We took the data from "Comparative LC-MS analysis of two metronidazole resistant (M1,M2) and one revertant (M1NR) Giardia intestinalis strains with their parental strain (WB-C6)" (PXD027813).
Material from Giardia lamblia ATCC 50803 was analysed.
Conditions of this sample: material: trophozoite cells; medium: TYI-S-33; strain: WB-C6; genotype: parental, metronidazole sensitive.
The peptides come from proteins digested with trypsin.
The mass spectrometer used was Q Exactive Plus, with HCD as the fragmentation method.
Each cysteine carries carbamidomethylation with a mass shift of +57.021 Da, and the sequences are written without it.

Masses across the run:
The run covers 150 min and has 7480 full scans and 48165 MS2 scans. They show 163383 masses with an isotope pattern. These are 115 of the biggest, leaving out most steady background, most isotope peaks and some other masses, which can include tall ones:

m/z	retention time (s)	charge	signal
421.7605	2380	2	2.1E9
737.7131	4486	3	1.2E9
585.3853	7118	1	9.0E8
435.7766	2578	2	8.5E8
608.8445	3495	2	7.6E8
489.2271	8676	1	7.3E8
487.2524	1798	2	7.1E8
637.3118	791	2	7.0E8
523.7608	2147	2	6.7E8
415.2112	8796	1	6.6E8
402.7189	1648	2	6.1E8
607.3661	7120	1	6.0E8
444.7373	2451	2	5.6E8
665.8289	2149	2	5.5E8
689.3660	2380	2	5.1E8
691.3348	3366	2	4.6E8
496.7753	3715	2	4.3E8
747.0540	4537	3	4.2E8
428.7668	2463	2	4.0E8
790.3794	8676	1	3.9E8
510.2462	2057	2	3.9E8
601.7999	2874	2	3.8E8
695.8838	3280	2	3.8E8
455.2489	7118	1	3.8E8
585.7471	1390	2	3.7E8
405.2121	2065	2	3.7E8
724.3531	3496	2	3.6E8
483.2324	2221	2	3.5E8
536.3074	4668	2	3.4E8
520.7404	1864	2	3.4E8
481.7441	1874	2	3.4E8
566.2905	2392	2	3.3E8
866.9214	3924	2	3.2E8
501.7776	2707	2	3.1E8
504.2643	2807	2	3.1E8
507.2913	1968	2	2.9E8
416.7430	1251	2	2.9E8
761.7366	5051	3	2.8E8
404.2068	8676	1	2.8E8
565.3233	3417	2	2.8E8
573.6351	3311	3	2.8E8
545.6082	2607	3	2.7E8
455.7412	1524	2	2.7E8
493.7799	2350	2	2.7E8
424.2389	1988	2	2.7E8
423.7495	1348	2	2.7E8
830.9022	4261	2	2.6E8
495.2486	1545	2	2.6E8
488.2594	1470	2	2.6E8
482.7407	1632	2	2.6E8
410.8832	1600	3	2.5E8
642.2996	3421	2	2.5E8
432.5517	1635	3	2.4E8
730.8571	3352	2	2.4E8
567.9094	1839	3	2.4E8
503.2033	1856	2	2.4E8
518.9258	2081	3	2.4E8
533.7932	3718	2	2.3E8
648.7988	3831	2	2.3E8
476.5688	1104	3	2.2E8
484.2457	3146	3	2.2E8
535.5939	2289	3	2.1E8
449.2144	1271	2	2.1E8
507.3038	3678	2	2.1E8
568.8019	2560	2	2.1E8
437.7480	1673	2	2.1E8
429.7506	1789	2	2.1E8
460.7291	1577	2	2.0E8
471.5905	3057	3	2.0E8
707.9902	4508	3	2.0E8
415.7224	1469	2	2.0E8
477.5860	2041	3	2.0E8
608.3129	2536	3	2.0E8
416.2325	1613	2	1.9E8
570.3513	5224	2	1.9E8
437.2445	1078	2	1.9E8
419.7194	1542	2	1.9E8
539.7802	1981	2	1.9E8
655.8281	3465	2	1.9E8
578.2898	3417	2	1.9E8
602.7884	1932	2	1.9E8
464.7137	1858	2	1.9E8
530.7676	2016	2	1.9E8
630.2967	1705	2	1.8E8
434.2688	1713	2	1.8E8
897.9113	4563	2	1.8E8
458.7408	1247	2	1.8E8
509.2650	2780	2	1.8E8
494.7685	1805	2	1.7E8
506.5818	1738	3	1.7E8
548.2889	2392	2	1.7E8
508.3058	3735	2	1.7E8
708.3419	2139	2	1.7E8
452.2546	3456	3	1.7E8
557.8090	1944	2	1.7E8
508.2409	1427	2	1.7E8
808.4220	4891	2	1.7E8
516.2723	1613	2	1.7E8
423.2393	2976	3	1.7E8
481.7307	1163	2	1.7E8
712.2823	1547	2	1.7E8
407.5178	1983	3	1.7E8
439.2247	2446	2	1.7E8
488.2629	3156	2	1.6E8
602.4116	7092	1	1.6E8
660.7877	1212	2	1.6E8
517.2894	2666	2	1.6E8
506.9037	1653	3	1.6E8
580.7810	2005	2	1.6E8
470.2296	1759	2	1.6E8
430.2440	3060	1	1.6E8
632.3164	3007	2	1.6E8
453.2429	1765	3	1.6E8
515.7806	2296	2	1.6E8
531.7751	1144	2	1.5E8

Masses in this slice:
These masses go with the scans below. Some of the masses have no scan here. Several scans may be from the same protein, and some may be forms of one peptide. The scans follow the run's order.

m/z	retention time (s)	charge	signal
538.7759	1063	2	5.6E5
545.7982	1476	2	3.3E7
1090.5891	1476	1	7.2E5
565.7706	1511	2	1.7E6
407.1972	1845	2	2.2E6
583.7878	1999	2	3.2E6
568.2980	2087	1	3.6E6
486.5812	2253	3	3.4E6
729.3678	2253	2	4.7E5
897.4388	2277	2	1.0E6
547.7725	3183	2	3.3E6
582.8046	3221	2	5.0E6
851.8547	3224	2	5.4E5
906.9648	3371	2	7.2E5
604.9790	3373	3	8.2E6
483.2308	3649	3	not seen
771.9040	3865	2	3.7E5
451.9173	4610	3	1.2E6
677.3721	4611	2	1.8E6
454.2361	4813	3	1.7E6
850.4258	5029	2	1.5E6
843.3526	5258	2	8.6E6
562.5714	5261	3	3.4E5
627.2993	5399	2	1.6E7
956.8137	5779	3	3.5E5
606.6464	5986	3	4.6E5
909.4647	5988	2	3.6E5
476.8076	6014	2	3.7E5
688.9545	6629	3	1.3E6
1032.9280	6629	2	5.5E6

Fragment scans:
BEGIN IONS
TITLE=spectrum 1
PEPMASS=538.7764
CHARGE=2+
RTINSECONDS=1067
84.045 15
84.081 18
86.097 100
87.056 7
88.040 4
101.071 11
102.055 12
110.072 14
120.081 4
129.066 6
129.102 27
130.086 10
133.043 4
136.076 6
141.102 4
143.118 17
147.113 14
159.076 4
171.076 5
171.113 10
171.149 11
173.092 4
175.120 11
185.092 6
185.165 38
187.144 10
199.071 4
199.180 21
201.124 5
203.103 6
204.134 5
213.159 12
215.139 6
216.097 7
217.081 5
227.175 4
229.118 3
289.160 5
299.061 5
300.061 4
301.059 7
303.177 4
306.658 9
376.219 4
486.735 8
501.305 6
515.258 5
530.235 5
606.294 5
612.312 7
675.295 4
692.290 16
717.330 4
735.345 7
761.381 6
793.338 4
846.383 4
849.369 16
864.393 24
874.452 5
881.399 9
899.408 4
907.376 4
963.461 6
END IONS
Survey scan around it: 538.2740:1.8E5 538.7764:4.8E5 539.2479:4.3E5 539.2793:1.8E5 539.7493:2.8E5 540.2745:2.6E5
Peak identities:
84.045 imm E-H2O
84.081 imm K-NH3
86.097 imm L/I
102.055 imm E
129.102 y1-H2O
130.086 y1-NH3
147.113 y1
185.165 a2
201.124 y2-NH3
213.159 b2
376.219 y4
735.345 y7
846.383 y8-H2O
864.393 y8
963.461 y9
Assignment: IVEETESAAK
Estimated confidence: confident, 99%

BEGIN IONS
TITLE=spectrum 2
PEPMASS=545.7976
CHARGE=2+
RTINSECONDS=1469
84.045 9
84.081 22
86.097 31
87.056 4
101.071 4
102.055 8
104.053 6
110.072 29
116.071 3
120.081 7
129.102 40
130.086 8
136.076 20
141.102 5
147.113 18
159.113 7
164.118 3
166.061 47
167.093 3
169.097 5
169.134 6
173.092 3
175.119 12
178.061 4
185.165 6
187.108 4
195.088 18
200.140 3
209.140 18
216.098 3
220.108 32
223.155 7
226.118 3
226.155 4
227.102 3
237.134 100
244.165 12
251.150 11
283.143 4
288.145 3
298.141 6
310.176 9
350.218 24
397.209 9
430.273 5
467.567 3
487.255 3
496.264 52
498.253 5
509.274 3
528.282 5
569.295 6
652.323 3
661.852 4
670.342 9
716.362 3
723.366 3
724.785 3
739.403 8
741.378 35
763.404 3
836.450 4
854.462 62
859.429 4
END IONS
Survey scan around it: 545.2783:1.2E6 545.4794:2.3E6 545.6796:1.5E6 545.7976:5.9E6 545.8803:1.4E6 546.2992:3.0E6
Peak identities:
84.081 imm K-NH3
86.097 imm L/I
110.072 imm H
129.102 y1-H2O
130.086 y1-NH3
136.076 imm Y
147.113 y1
173.092 int AT
209.140 a2
223.155 int HL-CO
237.134 b2
251.150 int HL
310.176 y2
350.218 b3
397.209 y3
487.255 y9-H2O 2+
496.264 y9 2+
498.253 y4
569.295 y5
670.342 y6
723.366 y7-H2O
741.378 y7
763.404 b8-H2O
836.450 y8-H2O
854.462 y8
Assignment: VHLATATSYK
Estimated confidence: confident, 99%

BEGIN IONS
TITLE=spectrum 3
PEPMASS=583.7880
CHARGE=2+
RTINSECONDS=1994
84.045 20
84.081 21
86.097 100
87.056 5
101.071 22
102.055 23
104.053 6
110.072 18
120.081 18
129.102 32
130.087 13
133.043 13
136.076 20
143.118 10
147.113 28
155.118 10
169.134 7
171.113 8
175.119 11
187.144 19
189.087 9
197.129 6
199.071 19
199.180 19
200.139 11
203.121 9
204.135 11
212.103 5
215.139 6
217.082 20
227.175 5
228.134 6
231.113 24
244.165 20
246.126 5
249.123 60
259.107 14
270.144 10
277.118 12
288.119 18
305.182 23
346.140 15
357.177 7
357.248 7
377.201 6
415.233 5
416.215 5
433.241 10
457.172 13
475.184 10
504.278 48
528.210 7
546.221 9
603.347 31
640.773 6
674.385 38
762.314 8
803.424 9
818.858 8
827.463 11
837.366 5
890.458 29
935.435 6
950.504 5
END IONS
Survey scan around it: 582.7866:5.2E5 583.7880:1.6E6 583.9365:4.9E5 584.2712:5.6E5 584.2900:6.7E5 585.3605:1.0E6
Peak identities:
84.045 imm E-H2O
84.081 imm K-NH3
101.071 imm Q
102.055 a1
120.081 imm F
129.102 y1-H2O
130.087 y1-NH3
143.118 int AV-CO
147.113 y1
171.113 int AV
189.087 int SE-CO
199.071 int SE-H2O
204.135 y2
217.082 int SE
249.123 a2
259.107 b2-H2O
277.118 b2
288.119 int SEA
305.182 y3
346.140 b3-H2O
415.233 y4-H2O
416.215 y4-NH3
433.241 y4
475.184 b4-H2O
504.278 y5
546.221 b5-H2O
603.347 y6
674.385 y7
803.424 y8
890.458 y9
Assignment: EFSEAVAQTGK
Estimated confidence: confident, 99%

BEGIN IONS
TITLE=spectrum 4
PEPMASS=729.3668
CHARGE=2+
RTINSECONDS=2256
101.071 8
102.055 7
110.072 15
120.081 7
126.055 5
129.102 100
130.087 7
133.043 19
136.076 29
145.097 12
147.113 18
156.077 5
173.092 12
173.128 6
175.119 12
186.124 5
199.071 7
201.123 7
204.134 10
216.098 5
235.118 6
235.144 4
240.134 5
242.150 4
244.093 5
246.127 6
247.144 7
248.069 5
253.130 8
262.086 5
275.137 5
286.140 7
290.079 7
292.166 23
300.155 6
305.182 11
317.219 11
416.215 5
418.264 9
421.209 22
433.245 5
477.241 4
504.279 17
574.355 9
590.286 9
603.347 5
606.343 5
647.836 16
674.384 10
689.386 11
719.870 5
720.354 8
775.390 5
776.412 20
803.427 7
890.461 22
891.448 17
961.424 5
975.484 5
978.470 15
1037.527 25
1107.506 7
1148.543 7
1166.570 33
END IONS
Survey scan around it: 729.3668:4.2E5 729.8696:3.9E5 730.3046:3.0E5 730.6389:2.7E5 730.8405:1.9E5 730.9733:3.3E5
Against scan 3, the neutral mass is about 291.16 Da heavier. Recurring here: scan 3's y2, y3, y4, y5, y6, y7, y8 and y9.
Peak identities:
101.071 imm Q
102.055 imm E
120.081 imm F
129.102 y1-H2O
130.087 y1-NH3
136.076 imm Y
147.113 y1
186.124 y2-H2O
204.134 y2
242.150 int AVA
275.137 b2-NH3
292.166 b2
300.155 int EAV
305.182 y3
416.215 y4-NH3
421.209 b3
433.245 y4
504.279 y5
603.347 y6
647.836 y12 2+
674.384 y7
803.427 y8
890.461 y9
1037.527 y10
1166.570 y11
Assignment: YKEFSEAVAQTGK
Estimated confidence: confident, 99%

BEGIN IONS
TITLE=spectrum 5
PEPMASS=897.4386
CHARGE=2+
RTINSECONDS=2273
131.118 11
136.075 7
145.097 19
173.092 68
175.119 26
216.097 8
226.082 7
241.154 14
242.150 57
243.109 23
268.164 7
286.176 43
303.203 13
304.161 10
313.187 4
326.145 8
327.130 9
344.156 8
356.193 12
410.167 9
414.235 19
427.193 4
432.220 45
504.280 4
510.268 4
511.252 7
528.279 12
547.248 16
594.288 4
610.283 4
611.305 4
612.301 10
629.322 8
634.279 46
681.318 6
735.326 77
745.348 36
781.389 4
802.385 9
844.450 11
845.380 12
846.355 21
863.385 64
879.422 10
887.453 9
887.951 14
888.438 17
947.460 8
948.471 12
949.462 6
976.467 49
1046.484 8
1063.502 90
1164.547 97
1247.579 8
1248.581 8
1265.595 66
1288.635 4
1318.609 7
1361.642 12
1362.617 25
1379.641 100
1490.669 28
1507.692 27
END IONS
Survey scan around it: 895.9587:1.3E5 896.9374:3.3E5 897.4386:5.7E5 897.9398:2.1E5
Peak identities:
145.097 a2
173.092 b2
175.119 y1
216.097 int NT
242.150 int IQ
243.109 int QN
268.164 b3-H2O
286.176 b3
304.161 y2
313.187 int AIQ
326.145 int QNT-H2O
344.156 int QNT
356.193 int IQN
414.235 b4
432.220 y3
510.268 b5-H2O
511.252 b5-NH3
528.279 b5
547.248 y4
612.301 b6-NH3
629.322 b6
634.279 y5
681.318 y12-H2O 2+
735.326 y6
745.348 y13-H2O 2+
802.385 y14-NH3 2+
845.380 y7-H2O
846.355 y7-NH3
863.385 y7
976.467 y8
1046.484 y9-NH3
1063.502 y9
1164.547 y10
1247.579 y11-H2O
1248.581 y11-NH3
1265.595 y11
1361.642 b13
1362.617 y12-NH3
1379.641 y12
1490.669 y13-NH3
1507.692 y13
Assignment: TAIQNTTSLQTSDQER picked at isotope +1
Estimated confidence: confident, 99%

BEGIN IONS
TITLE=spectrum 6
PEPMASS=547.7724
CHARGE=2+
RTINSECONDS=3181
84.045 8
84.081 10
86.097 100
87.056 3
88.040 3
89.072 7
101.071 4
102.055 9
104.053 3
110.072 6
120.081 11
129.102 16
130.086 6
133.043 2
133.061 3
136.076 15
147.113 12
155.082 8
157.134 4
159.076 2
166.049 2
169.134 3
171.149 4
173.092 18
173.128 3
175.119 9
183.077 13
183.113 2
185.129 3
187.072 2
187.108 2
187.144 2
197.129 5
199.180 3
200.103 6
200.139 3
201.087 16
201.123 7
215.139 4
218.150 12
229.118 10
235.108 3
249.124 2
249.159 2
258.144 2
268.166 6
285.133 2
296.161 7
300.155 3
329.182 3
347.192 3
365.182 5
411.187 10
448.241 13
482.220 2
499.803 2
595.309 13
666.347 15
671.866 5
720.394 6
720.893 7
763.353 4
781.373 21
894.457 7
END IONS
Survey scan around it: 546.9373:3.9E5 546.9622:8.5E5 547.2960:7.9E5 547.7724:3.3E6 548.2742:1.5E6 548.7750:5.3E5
Peak identities:
84.045 imm E-H2O
84.081 imm K-NH3
86.097 imm L/I
88.040 imm D
102.055 a1
120.081 imm F
129.102 y1-H2O
130.086 y1-NH3
147.113 y1
157.134 int AL-CO
159.076 int DA-CO
173.092 a2
183.077 b2-H2O
185.129 int AL
187.072 int DA
200.139 y2-H2O
201.087 b2
201.123 y2-NH3
218.150 y2
229.118 int LD
249.124 int FT
296.161 b3-H2O
300.155 int ALD
329.182 y3-H2O
347.192 y3
411.187 b4-H2O
448.241 y4
482.220 b5-H2O
595.309 y5
666.347 y6
781.373 y7
894.457 y8
Assignment: EALDAFTEAK
Estimated confidence: confident, 99%

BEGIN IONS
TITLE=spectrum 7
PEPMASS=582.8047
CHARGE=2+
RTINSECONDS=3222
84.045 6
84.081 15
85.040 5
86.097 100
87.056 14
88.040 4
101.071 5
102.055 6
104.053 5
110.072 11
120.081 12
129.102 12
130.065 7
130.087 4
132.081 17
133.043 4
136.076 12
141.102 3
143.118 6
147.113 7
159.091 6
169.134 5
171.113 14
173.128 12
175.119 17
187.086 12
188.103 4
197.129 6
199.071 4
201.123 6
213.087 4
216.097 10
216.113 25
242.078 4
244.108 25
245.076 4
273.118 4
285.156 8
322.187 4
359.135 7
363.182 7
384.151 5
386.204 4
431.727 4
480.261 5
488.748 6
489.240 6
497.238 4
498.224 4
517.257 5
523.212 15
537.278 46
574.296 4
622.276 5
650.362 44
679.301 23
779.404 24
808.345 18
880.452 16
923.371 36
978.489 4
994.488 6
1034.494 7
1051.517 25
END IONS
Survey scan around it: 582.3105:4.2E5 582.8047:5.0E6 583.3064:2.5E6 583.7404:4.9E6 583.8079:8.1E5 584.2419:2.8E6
Peak identities:
84.045 imm E-H2O
86.097 imm L/I
87.056 imm N
102.055 imm E
120.081 imm F
143.118 a2
171.113 b2
175.119 y1
188.103 int NT-CO
216.097 int NT
273.118 int GNT
285.156 b3
322.187 y2
386.204 b4
431.727 y8-H2O 2+
480.261 y4
488.748 y9-H2O 2+
489.240 y9-NH3 2+
497.238 b5-H2O
498.224 b5-NH3
517.257 y10-H2O 2+
537.278 y5
574.296 parent-NH3 2+
650.362 y6
779.404 y7
880.452 y8
994.488 y9
1034.494 y10-NH3
1051.517 y10
Assignment: IGNTELGSAFR
Estimated confidence: confident, 99%
Likely interfering peptide: GWDEGVCGMR, charge 2, m/z 583.74; its peaks: b2 244.108, b3 359.135, y3 363.182, y4 523.212, y5 622.276, y6 679.301, y7 808.345, y8 923.371

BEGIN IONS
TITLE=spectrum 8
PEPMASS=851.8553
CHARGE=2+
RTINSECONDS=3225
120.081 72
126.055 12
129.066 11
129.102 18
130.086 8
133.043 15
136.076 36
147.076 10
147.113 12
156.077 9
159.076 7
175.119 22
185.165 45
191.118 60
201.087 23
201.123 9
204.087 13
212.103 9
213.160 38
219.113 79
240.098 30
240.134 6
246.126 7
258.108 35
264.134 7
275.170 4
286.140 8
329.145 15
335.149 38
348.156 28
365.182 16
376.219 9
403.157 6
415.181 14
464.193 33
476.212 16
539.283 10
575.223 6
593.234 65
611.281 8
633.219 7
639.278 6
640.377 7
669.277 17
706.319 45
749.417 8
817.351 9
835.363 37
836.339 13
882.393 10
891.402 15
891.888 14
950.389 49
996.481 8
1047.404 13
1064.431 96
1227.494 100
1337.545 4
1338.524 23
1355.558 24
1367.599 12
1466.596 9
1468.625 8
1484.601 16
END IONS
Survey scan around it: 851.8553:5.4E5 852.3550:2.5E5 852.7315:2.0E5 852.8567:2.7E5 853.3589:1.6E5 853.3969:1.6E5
Peak identities:
120.081 imm F
133.043 imm C(cam)
136.076 imm Y
175.119 y1
191.118 a2
201.087 int AE
219.113 b2
240.098 int EQ-H2O
258.108 int EQ
329.145 int AEQ
335.149 y2
348.156 b3
464.193 y3
476.212 b4
575.223 y4-H2O
593.234 y4
611.281 a5
639.278 b5
669.277 y10-H2O 2+
706.319 y5
817.351 y6-H2O
835.363 y6
950.389 y7
1047.404 y8-NH3
1064.431 y8
1227.494 y9
1337.545 y10-H2O
1338.524 y10-NH3
1355.558 y10
1466.596 y11-H2O
1484.601 y11
Assignment: FAEQYNDEIEECR
Estimated confidence: confident, 99%

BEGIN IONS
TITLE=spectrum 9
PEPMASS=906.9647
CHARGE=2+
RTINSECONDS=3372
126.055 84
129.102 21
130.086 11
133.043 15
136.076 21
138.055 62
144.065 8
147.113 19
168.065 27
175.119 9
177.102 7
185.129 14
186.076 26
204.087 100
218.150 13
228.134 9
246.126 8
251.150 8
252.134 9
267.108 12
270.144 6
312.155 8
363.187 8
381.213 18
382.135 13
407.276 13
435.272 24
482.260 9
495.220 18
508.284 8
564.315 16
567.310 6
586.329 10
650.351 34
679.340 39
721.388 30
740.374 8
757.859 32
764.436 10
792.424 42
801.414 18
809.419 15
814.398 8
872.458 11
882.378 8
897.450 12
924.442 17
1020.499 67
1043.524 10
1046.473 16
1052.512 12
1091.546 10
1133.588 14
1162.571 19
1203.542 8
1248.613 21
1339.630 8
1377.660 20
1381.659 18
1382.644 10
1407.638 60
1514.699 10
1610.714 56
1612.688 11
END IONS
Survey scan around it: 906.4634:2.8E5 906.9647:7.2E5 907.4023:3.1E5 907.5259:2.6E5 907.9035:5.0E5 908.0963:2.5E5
Peak identities:
129.102 y1-H2O
130.086 y1-NH3
136.076 imm Y
147.113 y1
185.129 b2
218.150 y2
252.134 int PAT-H2O
270.144 int PAT
381.213 y3
382.135 int HED
407.276 a4
435.272 b4
482.260 y4
495.220 int IHED
564.315 b5
650.351 y6
679.340 b6
721.388 y7
757.859 y14 2+
792.424 b7
814.398 y15 2+
897.450 parent-H2O 2+
1020.499 y10
1091.546 b10
1133.588 y11
1162.571 b11
1248.613 y12
1377.660 y13
1514.699 y14
Assignment: ALIHEDLPSDAPATYAK picked at isotope +1
Estimated confidence: confident, 99%

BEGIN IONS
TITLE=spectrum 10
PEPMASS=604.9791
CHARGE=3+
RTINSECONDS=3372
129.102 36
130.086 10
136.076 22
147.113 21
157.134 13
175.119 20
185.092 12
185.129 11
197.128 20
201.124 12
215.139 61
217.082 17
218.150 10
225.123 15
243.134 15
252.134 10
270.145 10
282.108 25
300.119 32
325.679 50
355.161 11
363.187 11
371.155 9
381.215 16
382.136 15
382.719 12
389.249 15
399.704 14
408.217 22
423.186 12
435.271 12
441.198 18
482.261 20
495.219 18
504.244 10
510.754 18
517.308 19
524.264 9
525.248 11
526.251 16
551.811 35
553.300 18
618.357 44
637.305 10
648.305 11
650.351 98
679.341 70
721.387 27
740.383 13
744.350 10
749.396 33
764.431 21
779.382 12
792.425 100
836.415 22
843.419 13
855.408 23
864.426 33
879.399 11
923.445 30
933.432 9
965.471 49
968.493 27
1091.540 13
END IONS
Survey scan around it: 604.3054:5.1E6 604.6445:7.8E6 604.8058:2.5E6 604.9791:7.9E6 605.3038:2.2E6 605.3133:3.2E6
Peak identities:
129.102 y1-H2O
130.086 y1-NH3
136.076 imm Y
147.113 y1
157.134 a2
185.092 int PS
185.129 b2
201.124 y2-NH3
218.150 y2
252.134 int PAT-H2O
270.145 int PAT
282.108 int PSD-H2O
300.119 int PSD
325.679 y6 2+
355.161 int DAPA
371.155 int PSDA
381.215 y3
382.136 int HED
435.271 b4
482.261 y4
495.219 int IHED
504.244 int PATYA
510.754 y10 2+
553.300 y5
650.351 y6
679.341 b6
721.387 y7
764.431 a7
792.425 b7
836.415 y8
923.445 y9
1091.540 b10
Assignment: ALIHEDLPSDAPATYAK picked at isotope +1
Estimated confidence: confident, 99%

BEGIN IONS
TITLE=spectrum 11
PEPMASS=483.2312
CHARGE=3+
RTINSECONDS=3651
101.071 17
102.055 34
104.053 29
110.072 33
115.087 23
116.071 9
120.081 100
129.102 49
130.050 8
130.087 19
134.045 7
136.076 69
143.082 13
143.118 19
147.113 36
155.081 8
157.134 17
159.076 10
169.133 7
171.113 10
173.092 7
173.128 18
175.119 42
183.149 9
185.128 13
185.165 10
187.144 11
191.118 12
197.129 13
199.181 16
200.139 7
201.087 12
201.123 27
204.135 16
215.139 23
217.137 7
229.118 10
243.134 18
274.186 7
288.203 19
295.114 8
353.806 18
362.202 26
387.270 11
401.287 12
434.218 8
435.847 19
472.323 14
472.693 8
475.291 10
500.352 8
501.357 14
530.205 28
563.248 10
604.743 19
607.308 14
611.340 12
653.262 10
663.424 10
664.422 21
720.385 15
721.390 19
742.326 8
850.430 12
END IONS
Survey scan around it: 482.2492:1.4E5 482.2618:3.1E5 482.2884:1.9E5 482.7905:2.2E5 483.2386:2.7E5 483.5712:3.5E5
Peak identities: nothing assigned
Assignment: unknown

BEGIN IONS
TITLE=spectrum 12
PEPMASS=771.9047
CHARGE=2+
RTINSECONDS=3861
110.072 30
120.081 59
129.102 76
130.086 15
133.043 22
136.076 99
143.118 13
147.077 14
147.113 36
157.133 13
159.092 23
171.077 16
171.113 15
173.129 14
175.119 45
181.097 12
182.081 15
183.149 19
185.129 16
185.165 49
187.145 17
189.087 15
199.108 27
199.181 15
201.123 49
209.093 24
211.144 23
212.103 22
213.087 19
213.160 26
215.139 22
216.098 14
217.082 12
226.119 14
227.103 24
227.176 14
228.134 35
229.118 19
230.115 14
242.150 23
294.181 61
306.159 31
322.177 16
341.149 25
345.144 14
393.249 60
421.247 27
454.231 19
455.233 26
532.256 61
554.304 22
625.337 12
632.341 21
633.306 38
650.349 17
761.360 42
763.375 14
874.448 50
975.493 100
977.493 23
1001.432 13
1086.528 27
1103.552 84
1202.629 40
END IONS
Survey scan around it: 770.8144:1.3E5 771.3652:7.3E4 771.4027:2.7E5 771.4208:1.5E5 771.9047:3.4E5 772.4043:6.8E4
Peak identities:
175.119 y1
199.108 a2
209.093 b2-H2O
227.103 b2
306.159 y2
322.177 b3-H2O
421.247 b4-H2O
532.256 y4
633.306 y5
650.349 b6-H2O
761.360 y6
874.448 y7
975.493 y8
1086.528 y9-NH3
1103.552 y9
1202.629 y10
Assignment: EPIVQTLQTPEMR picked at isotope +1
Estimated confidence: confident, 99%

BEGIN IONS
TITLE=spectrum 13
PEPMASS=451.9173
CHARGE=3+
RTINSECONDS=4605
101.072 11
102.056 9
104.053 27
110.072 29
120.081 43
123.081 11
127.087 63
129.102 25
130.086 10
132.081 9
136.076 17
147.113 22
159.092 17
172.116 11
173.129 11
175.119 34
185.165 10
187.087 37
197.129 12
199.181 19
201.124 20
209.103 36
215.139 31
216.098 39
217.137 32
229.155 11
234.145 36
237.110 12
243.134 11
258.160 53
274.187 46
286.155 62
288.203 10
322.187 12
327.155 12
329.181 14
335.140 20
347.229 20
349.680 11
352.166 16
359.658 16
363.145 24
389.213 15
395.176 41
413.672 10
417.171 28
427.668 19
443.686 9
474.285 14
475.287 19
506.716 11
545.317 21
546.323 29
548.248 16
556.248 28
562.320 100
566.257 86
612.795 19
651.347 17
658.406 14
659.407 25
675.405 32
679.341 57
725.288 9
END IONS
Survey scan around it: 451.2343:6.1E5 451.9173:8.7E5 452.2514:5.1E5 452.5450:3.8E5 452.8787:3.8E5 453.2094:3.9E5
Peak identities:
101.072 imm Q
102.056 imm E
110.072 imm H
129.102 y1-H2O
130.086 y1-NH3
147.113 y1
209.103 b2
234.145 y2
322.187 b3
329.181 int ISQ
347.229 y3
475.287 y4
548.248 b5-H2O
562.320 y5
566.257 b5
651.347 a6
675.405 y6
679.341 b6
Assignment: HALEDLISQISK
Estimated confidence: confident, 99%

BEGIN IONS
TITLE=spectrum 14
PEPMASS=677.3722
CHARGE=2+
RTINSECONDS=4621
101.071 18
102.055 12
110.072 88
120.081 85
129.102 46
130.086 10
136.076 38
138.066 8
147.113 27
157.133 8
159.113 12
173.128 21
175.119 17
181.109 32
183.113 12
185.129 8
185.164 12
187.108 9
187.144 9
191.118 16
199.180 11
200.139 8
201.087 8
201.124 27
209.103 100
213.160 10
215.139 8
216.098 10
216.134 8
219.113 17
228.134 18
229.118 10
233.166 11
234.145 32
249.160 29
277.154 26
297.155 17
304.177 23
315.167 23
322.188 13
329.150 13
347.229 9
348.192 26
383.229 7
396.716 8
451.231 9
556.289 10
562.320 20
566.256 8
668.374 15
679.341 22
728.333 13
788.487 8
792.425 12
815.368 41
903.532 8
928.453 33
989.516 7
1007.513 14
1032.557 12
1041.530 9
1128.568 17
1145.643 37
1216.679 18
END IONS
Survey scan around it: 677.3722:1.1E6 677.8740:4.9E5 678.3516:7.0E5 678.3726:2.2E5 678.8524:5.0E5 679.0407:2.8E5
The same neutral mass as scan 13, in a different charge state and at about the same time. Recurring here: that scan's b2, b3, b5, b6, y1, y2, y3 and y5.
Peak identities:
101.071 imm Q
102.055 imm E
110.072 imm H
129.102 y1-H2O
130.086 y1-NH3
147.113 y1
157.133 int AL-CO
173.128 int IS-CO
181.109 a2
183.113 int IS-H2O
185.129 int AL
201.124 int IS
209.103 b2
216.098 int SQ
216.134 y2-H2O
229.118 int DL
234.145 y2
304.177 b3-H2O
322.188 b3
347.229 y3
396.716 b7 2+
451.231 b4
562.320 y5
566.256 b5
668.374 parent-H2O 2+
679.341 b6
788.487 y7
792.425 b7
1007.513 b9
1032.557 y9
1145.643 y10
1216.679 y11
Assignment: HALEDLISQISK
Estimated confidence: confident, 99%
Likely interfering peptide: LNSLLSGDFYAR, charge 2, m/z 678.35; its peaks: y1 175.119, b2 228.134, b3 315.167, y4 556.289, y6 728.333, y7 815.368, y8 928.453, y9 1041.530, y10 1128.568

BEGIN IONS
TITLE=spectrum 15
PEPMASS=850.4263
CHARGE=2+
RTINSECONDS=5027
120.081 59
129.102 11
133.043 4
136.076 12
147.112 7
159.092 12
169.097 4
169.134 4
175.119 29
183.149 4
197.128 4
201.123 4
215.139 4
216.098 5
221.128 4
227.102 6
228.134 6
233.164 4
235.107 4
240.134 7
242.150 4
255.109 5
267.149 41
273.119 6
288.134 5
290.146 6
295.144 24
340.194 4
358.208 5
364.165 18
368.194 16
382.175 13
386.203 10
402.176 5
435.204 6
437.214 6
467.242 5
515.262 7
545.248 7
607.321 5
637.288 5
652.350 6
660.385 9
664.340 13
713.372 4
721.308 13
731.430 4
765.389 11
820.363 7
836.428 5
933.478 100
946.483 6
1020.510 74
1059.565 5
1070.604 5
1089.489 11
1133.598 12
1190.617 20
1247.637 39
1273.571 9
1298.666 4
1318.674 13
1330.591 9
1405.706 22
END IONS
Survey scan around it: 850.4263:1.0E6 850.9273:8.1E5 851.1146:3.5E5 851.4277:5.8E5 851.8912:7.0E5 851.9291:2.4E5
Peak identities:
120.081 imm F
169.097 int PA
175.119 y1
201.123 int LS
216.098 int SAG
228.134 int GGL
235.107 int FS
267.149 a2
273.119 y2-NH3
290.146 y2
295.144 b2
364.165 b3-H2O
382.175 b3
386.203 y3-NH3
435.204 b4-H2O
467.242 y9 2+
607.321 y5
664.340 y6
765.389 y7
836.428 y8
933.478 y9
1020.510 y10
1133.598 y11
1190.617 y12
1247.637 y13
1318.674 y14
1405.706 y15
Assignment: FFSAGGLSPATGGFIDR
Estimated confidence: confident, 99%

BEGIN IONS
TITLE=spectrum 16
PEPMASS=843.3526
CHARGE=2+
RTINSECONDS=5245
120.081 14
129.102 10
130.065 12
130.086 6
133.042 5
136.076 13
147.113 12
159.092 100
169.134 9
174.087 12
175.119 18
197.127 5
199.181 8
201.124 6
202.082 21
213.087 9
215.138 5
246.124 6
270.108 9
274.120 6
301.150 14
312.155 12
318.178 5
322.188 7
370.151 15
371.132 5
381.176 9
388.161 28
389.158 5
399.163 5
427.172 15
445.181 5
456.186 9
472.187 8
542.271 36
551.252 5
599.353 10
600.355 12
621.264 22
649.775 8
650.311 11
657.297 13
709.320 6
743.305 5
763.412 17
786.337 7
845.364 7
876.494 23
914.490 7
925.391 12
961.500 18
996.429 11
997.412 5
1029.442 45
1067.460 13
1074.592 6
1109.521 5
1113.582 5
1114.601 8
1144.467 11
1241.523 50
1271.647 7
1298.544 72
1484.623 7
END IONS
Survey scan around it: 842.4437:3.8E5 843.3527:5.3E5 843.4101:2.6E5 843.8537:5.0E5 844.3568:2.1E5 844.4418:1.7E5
Peak identities:
120.081 imm F
136.076 imm Y
159.092 imm W
174.087 a2
175.119 y1
202.082 b2
213.087 int PD
246.124 int SW-CO
270.108 int GPD
274.120 int SW
322.188 y2
370.151 b3-H2O
371.132 b3-NH3
388.161 b3
399.163 int PDW
427.172 b4-H2O
445.181 b4
456.186 int WGPD
542.271 y4
621.264 y10 2+
649.775 y11 2+
657.297 y5
786.337 y6
1029.442 y8
1144.467 y9
1241.523 y10
1298.544 y11
1484.623 y12
Assignment: NSWGPDWGEDGYFR
Estimated confidence: confident, 99%
Likely interfering peptide: AHNVEVILPVDCIAASEFDDNAK, charge 3, m/z 843.08; its peaks: y1 147.113, y6 709.320, b7 763.412, b8 876.494, y8 925.391, y9 996.429, y10 1067.460

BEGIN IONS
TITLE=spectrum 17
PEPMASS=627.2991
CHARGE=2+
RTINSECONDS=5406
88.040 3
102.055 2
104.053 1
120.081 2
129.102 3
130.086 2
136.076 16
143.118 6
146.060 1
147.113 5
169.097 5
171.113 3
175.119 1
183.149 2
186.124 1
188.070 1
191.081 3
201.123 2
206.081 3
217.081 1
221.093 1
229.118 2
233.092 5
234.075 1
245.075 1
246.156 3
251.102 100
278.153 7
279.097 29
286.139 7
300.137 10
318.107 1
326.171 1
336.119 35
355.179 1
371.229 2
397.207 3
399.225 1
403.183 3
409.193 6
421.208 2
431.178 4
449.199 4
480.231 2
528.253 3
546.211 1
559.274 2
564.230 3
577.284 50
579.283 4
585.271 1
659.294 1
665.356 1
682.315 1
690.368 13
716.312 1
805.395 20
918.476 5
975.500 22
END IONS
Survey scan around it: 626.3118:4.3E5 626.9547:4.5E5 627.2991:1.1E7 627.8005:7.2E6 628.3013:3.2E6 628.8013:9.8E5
Peak identities:
88.040 a1
104.053 imm M
129.102 y1-H2O
130.086 y1-NH3
136.076 imm Y
143.118 int GL-CO
147.113 y1
169.097 int PA
171.113 int GL
201.123 int LD-CO
221.093 int YG
229.118 int LD
251.102 a2
278.153 y2
279.097 b2
286.139 int GLD
300.137 int PAM
318.107 b3-H2O
326.171 int DIP
336.119 b3
397.207 int DIPA
399.225 int GLDI
409.193 y3
421.208 a4
431.178 int PAMM
449.199 b4
480.231 y4
564.230 b5
577.284 y5
690.368 y6
805.395 y7
918.476 y8
975.500 y9
Assignment: DYGLDIPAMMK
Estimated confidence: confident, 99%

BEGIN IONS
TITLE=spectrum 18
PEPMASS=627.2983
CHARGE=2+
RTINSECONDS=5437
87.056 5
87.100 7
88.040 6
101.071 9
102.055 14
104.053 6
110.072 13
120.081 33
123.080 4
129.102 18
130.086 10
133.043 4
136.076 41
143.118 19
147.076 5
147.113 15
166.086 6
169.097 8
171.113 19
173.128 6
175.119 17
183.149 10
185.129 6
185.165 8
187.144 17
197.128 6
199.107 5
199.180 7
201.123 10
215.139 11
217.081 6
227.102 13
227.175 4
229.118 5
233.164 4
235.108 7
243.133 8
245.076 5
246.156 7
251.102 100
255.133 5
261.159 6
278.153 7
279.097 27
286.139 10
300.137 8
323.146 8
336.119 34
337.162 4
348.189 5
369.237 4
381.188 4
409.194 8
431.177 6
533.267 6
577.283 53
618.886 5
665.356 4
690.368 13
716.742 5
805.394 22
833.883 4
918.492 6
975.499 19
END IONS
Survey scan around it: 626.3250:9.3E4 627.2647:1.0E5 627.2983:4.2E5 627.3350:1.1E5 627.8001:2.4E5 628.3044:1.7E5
Same precursor as scan 17. Recurring here: scan 17's b3, y1, y2, y3, y5, y6, y7 and y9.
Peak identities:
88.040 a1
104.053 imm M
129.102 y1-H2O
130.086 y1-NH3
136.076 imm Y
143.118 int GL-CO
147.113 y1
169.097 int PA
171.113 int GL
201.123 int LD-CO
229.118 int LD
251.102 a2
278.153 y2
279.097 b2
286.139 int GLD
300.137 int PAM
336.119 b3
409.194 y3
431.177 int PAMM
577.283 y5
690.368 y6
805.394 y7
975.499 y9
Assignment: DYGLDIPAMMK
Estimated confidence: confident, 99%

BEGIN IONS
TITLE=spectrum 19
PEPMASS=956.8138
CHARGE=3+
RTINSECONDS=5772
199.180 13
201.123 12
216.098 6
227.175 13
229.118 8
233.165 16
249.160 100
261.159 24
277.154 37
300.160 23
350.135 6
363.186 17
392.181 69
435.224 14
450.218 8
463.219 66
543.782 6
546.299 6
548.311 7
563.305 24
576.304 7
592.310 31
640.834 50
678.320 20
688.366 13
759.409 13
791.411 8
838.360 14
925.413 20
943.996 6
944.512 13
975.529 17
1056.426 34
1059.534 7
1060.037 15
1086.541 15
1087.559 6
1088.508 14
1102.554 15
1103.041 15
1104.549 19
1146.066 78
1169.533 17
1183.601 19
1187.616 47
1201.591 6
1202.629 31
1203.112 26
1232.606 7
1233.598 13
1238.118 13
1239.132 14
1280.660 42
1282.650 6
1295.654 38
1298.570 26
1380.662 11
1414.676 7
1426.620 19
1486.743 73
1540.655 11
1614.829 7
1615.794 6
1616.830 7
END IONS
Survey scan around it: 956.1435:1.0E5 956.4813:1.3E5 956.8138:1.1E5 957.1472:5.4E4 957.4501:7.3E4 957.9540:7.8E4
Peak identities:
199.180 int LI-CO
201.123 int IS
227.175 int LI
229.118 int LD
249.160 a2
277.154 b2
363.186 y3
392.181 b3
435.224 a4
450.218 y4
463.219 b4
548.311 a5
563.305 y5
576.304 b5
678.320 y6
791.411 y7
975.529 y9
1086.541 b21-NH3 2+
1102.554 y21 2+
1146.066 y22 2+
1187.616 y11
1202.629 y23 2+
1238.118 y24 2+
1295.654 y25 2+
1380.662 b13
1486.743 y14
1614.829 y15
Assignment: YLDAISSACTGLKPAMPDALIDLSSEK picked at isotope +2
Estimated confidence: confident, 99%

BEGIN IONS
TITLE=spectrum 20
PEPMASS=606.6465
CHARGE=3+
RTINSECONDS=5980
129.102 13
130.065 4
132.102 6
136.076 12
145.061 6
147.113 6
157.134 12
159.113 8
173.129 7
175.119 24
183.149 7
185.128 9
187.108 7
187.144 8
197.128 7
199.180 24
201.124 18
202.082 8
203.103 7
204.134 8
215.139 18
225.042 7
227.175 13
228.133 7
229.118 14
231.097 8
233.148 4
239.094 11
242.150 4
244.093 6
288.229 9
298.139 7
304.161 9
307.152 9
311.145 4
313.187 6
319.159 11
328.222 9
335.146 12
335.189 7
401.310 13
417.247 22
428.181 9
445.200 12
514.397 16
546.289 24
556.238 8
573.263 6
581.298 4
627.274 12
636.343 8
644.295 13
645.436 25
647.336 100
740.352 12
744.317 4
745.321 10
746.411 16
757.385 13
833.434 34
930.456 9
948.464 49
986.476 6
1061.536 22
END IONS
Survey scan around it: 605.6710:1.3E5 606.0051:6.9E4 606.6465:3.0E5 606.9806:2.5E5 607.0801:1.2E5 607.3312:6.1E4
Peak identities:
145.061 b2
157.134 int AI-CO
159.113 int SV-CO
173.129 int VT-CO
175.119 y1
185.128 int AI
187.108 int SV
199.180 int II-CO
201.124 int VT
202.082 int SN
203.103 int TE-CO
227.175 int II
228.133 int VQ
229.118 int ID
231.097 int TE
304.161 y2
313.187 int QAI
417.247 y3
428.181 b5-NH3
445.200 b5
546.289 y4
556.238 b6-NH3
573.263 b6
627.274 b7-NH3
644.295 b7
647.336 y5
740.352 b8-NH3
746.411 y6
757.385 b8
833.434 y7
930.456 y8-H2O
948.464 y8
1061.536 y9
Assignment: GSSNVQAIIDSVTEIER
Estimated confidence: confident, 99%

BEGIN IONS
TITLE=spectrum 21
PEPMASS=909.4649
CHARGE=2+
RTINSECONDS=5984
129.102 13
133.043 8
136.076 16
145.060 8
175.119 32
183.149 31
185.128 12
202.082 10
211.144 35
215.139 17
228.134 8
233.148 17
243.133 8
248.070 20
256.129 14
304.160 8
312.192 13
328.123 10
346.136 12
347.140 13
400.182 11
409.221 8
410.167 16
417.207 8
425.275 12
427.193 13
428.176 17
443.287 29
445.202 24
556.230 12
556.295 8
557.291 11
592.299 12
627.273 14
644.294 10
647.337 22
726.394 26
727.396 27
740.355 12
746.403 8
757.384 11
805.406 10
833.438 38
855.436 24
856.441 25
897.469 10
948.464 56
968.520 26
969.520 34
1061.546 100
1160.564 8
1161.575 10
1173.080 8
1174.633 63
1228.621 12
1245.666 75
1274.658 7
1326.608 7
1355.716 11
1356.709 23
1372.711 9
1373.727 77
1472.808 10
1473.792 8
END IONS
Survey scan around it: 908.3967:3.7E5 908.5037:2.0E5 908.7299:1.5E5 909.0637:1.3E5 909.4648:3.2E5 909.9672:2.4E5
The same neutral mass as scan 20, at another charge and at about the same time. The peaks in common include scan 20's b8, y1, y2, y5, y6, y7, y8 and y9.
Peak identities:
145.060 b2
175.119 y1
185.128 int AI
202.082 int SN
215.139 int EI-CO
228.134 int VQ
243.133 int EI
304.160 y2
328.123 b4-H2O
346.136 b4
417.207 a5
427.193 b5-H2O
428.176 b5-NH3
445.202 b5
627.273 b7-NH3
644.294 b7
647.337 y5
740.355 b8-NH3
746.403 y6
757.384 b8
833.438 y7
948.464 y8
1061.546 y9
1174.633 y10
1245.666 y11
1355.716 y12-H2O
1356.709 y12-NH3
1373.727 y12
1472.808 y13
Assignment: GSSNVQAIIDSVTEIER
Estimated confidence: confident, 99%

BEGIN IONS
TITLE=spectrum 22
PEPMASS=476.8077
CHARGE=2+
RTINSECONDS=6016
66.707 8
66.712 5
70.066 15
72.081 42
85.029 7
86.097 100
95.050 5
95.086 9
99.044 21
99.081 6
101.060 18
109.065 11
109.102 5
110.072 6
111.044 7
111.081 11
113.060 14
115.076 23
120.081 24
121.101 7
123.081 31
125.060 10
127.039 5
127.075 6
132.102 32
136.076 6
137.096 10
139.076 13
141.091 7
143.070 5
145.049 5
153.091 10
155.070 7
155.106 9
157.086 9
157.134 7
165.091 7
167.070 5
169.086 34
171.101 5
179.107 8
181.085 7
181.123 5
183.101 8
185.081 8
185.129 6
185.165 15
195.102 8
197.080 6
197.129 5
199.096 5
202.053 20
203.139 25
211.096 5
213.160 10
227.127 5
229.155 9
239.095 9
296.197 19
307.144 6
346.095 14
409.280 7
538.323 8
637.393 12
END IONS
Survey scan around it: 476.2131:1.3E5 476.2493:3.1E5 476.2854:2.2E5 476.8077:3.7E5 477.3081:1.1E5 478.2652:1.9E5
Peak identities:
70.066 imm P
72.081 imm V
86.097 imm L/I
132.102 y1
185.129 y2-H2O
185.165 a2
203.139 y2
213.160 b2
296.197 int PVV
409.280 int PVVI
538.323 b5
637.393 b6
Assignment: VLEPVVIAL
Estimated confidence: likely, 75%

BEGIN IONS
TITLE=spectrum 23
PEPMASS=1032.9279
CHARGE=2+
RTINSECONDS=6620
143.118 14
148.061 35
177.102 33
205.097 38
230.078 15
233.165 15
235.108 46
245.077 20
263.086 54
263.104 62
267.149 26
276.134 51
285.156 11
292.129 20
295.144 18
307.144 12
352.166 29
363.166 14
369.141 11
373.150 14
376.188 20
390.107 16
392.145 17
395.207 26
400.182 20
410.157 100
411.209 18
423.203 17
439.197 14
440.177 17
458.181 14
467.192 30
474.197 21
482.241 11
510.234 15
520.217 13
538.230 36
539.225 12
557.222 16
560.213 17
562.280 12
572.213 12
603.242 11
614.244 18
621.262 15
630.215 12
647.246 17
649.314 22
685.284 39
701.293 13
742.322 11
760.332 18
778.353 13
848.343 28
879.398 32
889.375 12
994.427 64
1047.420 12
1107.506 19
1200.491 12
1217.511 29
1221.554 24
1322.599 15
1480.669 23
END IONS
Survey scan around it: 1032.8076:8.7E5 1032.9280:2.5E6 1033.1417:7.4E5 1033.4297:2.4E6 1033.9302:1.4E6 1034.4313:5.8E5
Peak identities:
143.118 a2
148.061 y1
245.077 y2-H2O
263.086 y2
267.149 b3-H2O
276.134 int AGF
285.156 b3
292.129 int YAG
352.166 int GFF
363.166 int QAY
390.107 int NDC
392.145 y3-H2O
400.182 b4
410.157 y3
423.203 int AGFF
439.197 int YAGF
467.192 int GFFD
557.222 y4
560.213 b5
614.244 y5
630.215 b6-NH3
647.246 b6
685.284 y6
742.322 b7-H2O
760.332 b7
848.343 y7
889.375 b8
1200.491 b11-NH3
1217.511 b11
Assignment: GINDCSIEEQAYAGFFDE
Estimated confidence: confident, 99%

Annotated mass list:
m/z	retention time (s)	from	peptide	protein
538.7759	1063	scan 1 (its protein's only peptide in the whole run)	IVEETESAAK	Uncharacterized protein (A8BM14) (rests on one peptide)
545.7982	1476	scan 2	VHLATATSYK	CP2
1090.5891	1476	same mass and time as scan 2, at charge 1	VHLATATSYK	CP2
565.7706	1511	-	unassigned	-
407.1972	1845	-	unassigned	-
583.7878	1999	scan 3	EFSEAVAQTGK	BRO1-like domain-containing protein (A8B3S4)
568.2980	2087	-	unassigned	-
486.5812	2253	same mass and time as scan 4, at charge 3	YKEFSEAVAQTGK	BRO1-like domain-containing protein (A8B3S4)
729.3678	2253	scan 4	YKEFSEAVAQTGK	BRO1-like domain-containing protein (A8B3S4)
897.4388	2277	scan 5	TAIQNTTSLQTSDQER picked at isotope +1	BRO1-like domain-containing protein (A8B3S4)
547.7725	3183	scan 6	EALDAFTEAK	BRO1-like domain-containing protein (A8B3S4)
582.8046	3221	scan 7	IGNTELGSAFR	BRO1-like domain-containing protein (A8B3S4)
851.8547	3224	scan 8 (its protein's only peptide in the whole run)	FAEQYNDEIEECR	Uncharacterized protein (A8BFR3) (rests on one peptide)
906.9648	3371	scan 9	ALIHEDLPSDAPATYAK picked at isotope +1	BRO1-like domain-containing protein (A8B3S4)
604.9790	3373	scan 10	ALIHEDLPSDAPATYAK picked at isotope +1	BRO1-like domain-containing protein (A8B3S4)
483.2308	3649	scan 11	unassigned	-
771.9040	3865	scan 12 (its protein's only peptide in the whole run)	EPIVQTLQTPEMR picked at isotope +1	Uncharacterized protein (A8BFR3) (rests on one peptide)
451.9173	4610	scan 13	HALEDLISQISK	BRO1-like domain-containing protein (A8B3S4)
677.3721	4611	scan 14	HALEDLISQISK	BRO1-like domain-containing protein (A8B3S4)
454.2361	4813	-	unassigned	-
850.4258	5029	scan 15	FFSAGGLSPATGGFIDR	BRO1-like domain-containing protein (A8B3S4)
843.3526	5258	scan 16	NSWGPDWGEDGYFR	CP2 (or a close relative)
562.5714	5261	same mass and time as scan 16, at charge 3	NSWGPDWGEDGYFR	CP2 (or a close relative)
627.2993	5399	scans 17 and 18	DYGLDIPAMMK	CP2
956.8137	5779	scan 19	YLDAISSACTGLKPAMPDALIDLSSEK picked at isotope +2	BRO1-like domain-containing protein (A8B3S4)
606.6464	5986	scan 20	GSSNVQAIIDSVTEIER	BRO1-like domain-containing protein (A8B3S4)
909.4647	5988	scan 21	GSSNVQAIIDSVTEIER	BRO1-like domain-containing protein (A8B3S4)
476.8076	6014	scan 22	VLEPVVIAL (uncertain)	BRO1-like domain-containing protein (A8B3S4), if the peptide is right
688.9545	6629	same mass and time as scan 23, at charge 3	GINDCSIEEQAYAGFFDE	CP2
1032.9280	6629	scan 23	GINDCSIEEQAYAGFFDE	CP2

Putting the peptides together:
- Scans 2, 16, 17, 18 and 23: 4 peptides of Cathepsin B-like CP2 (CP2, P92132). These scans cover residues 188-208, 266-279 and 283-300 of its 300 residues. 1 of the peptides could also come from a close relative.
- Scans 3, 4, 5, 6, 7, 9, 10, 13, 14, 15, 19, 20 and 21: 10 peptides of BRO1-like domain-containing protein (GL50803_00103709, A8B3S4). These scans cover residues 37-53, 57-73, 303-312, 338-376, 394-421, 518-530 and 540-555 of its 848 residues. Scan 22 may belong here too.
- Scans 8 and 12: 2 peptides of Uncharacterized protein (GL50803_0012105, A8BFR3). These scans cover residues 13-25 and 597-609 of its 621 residues.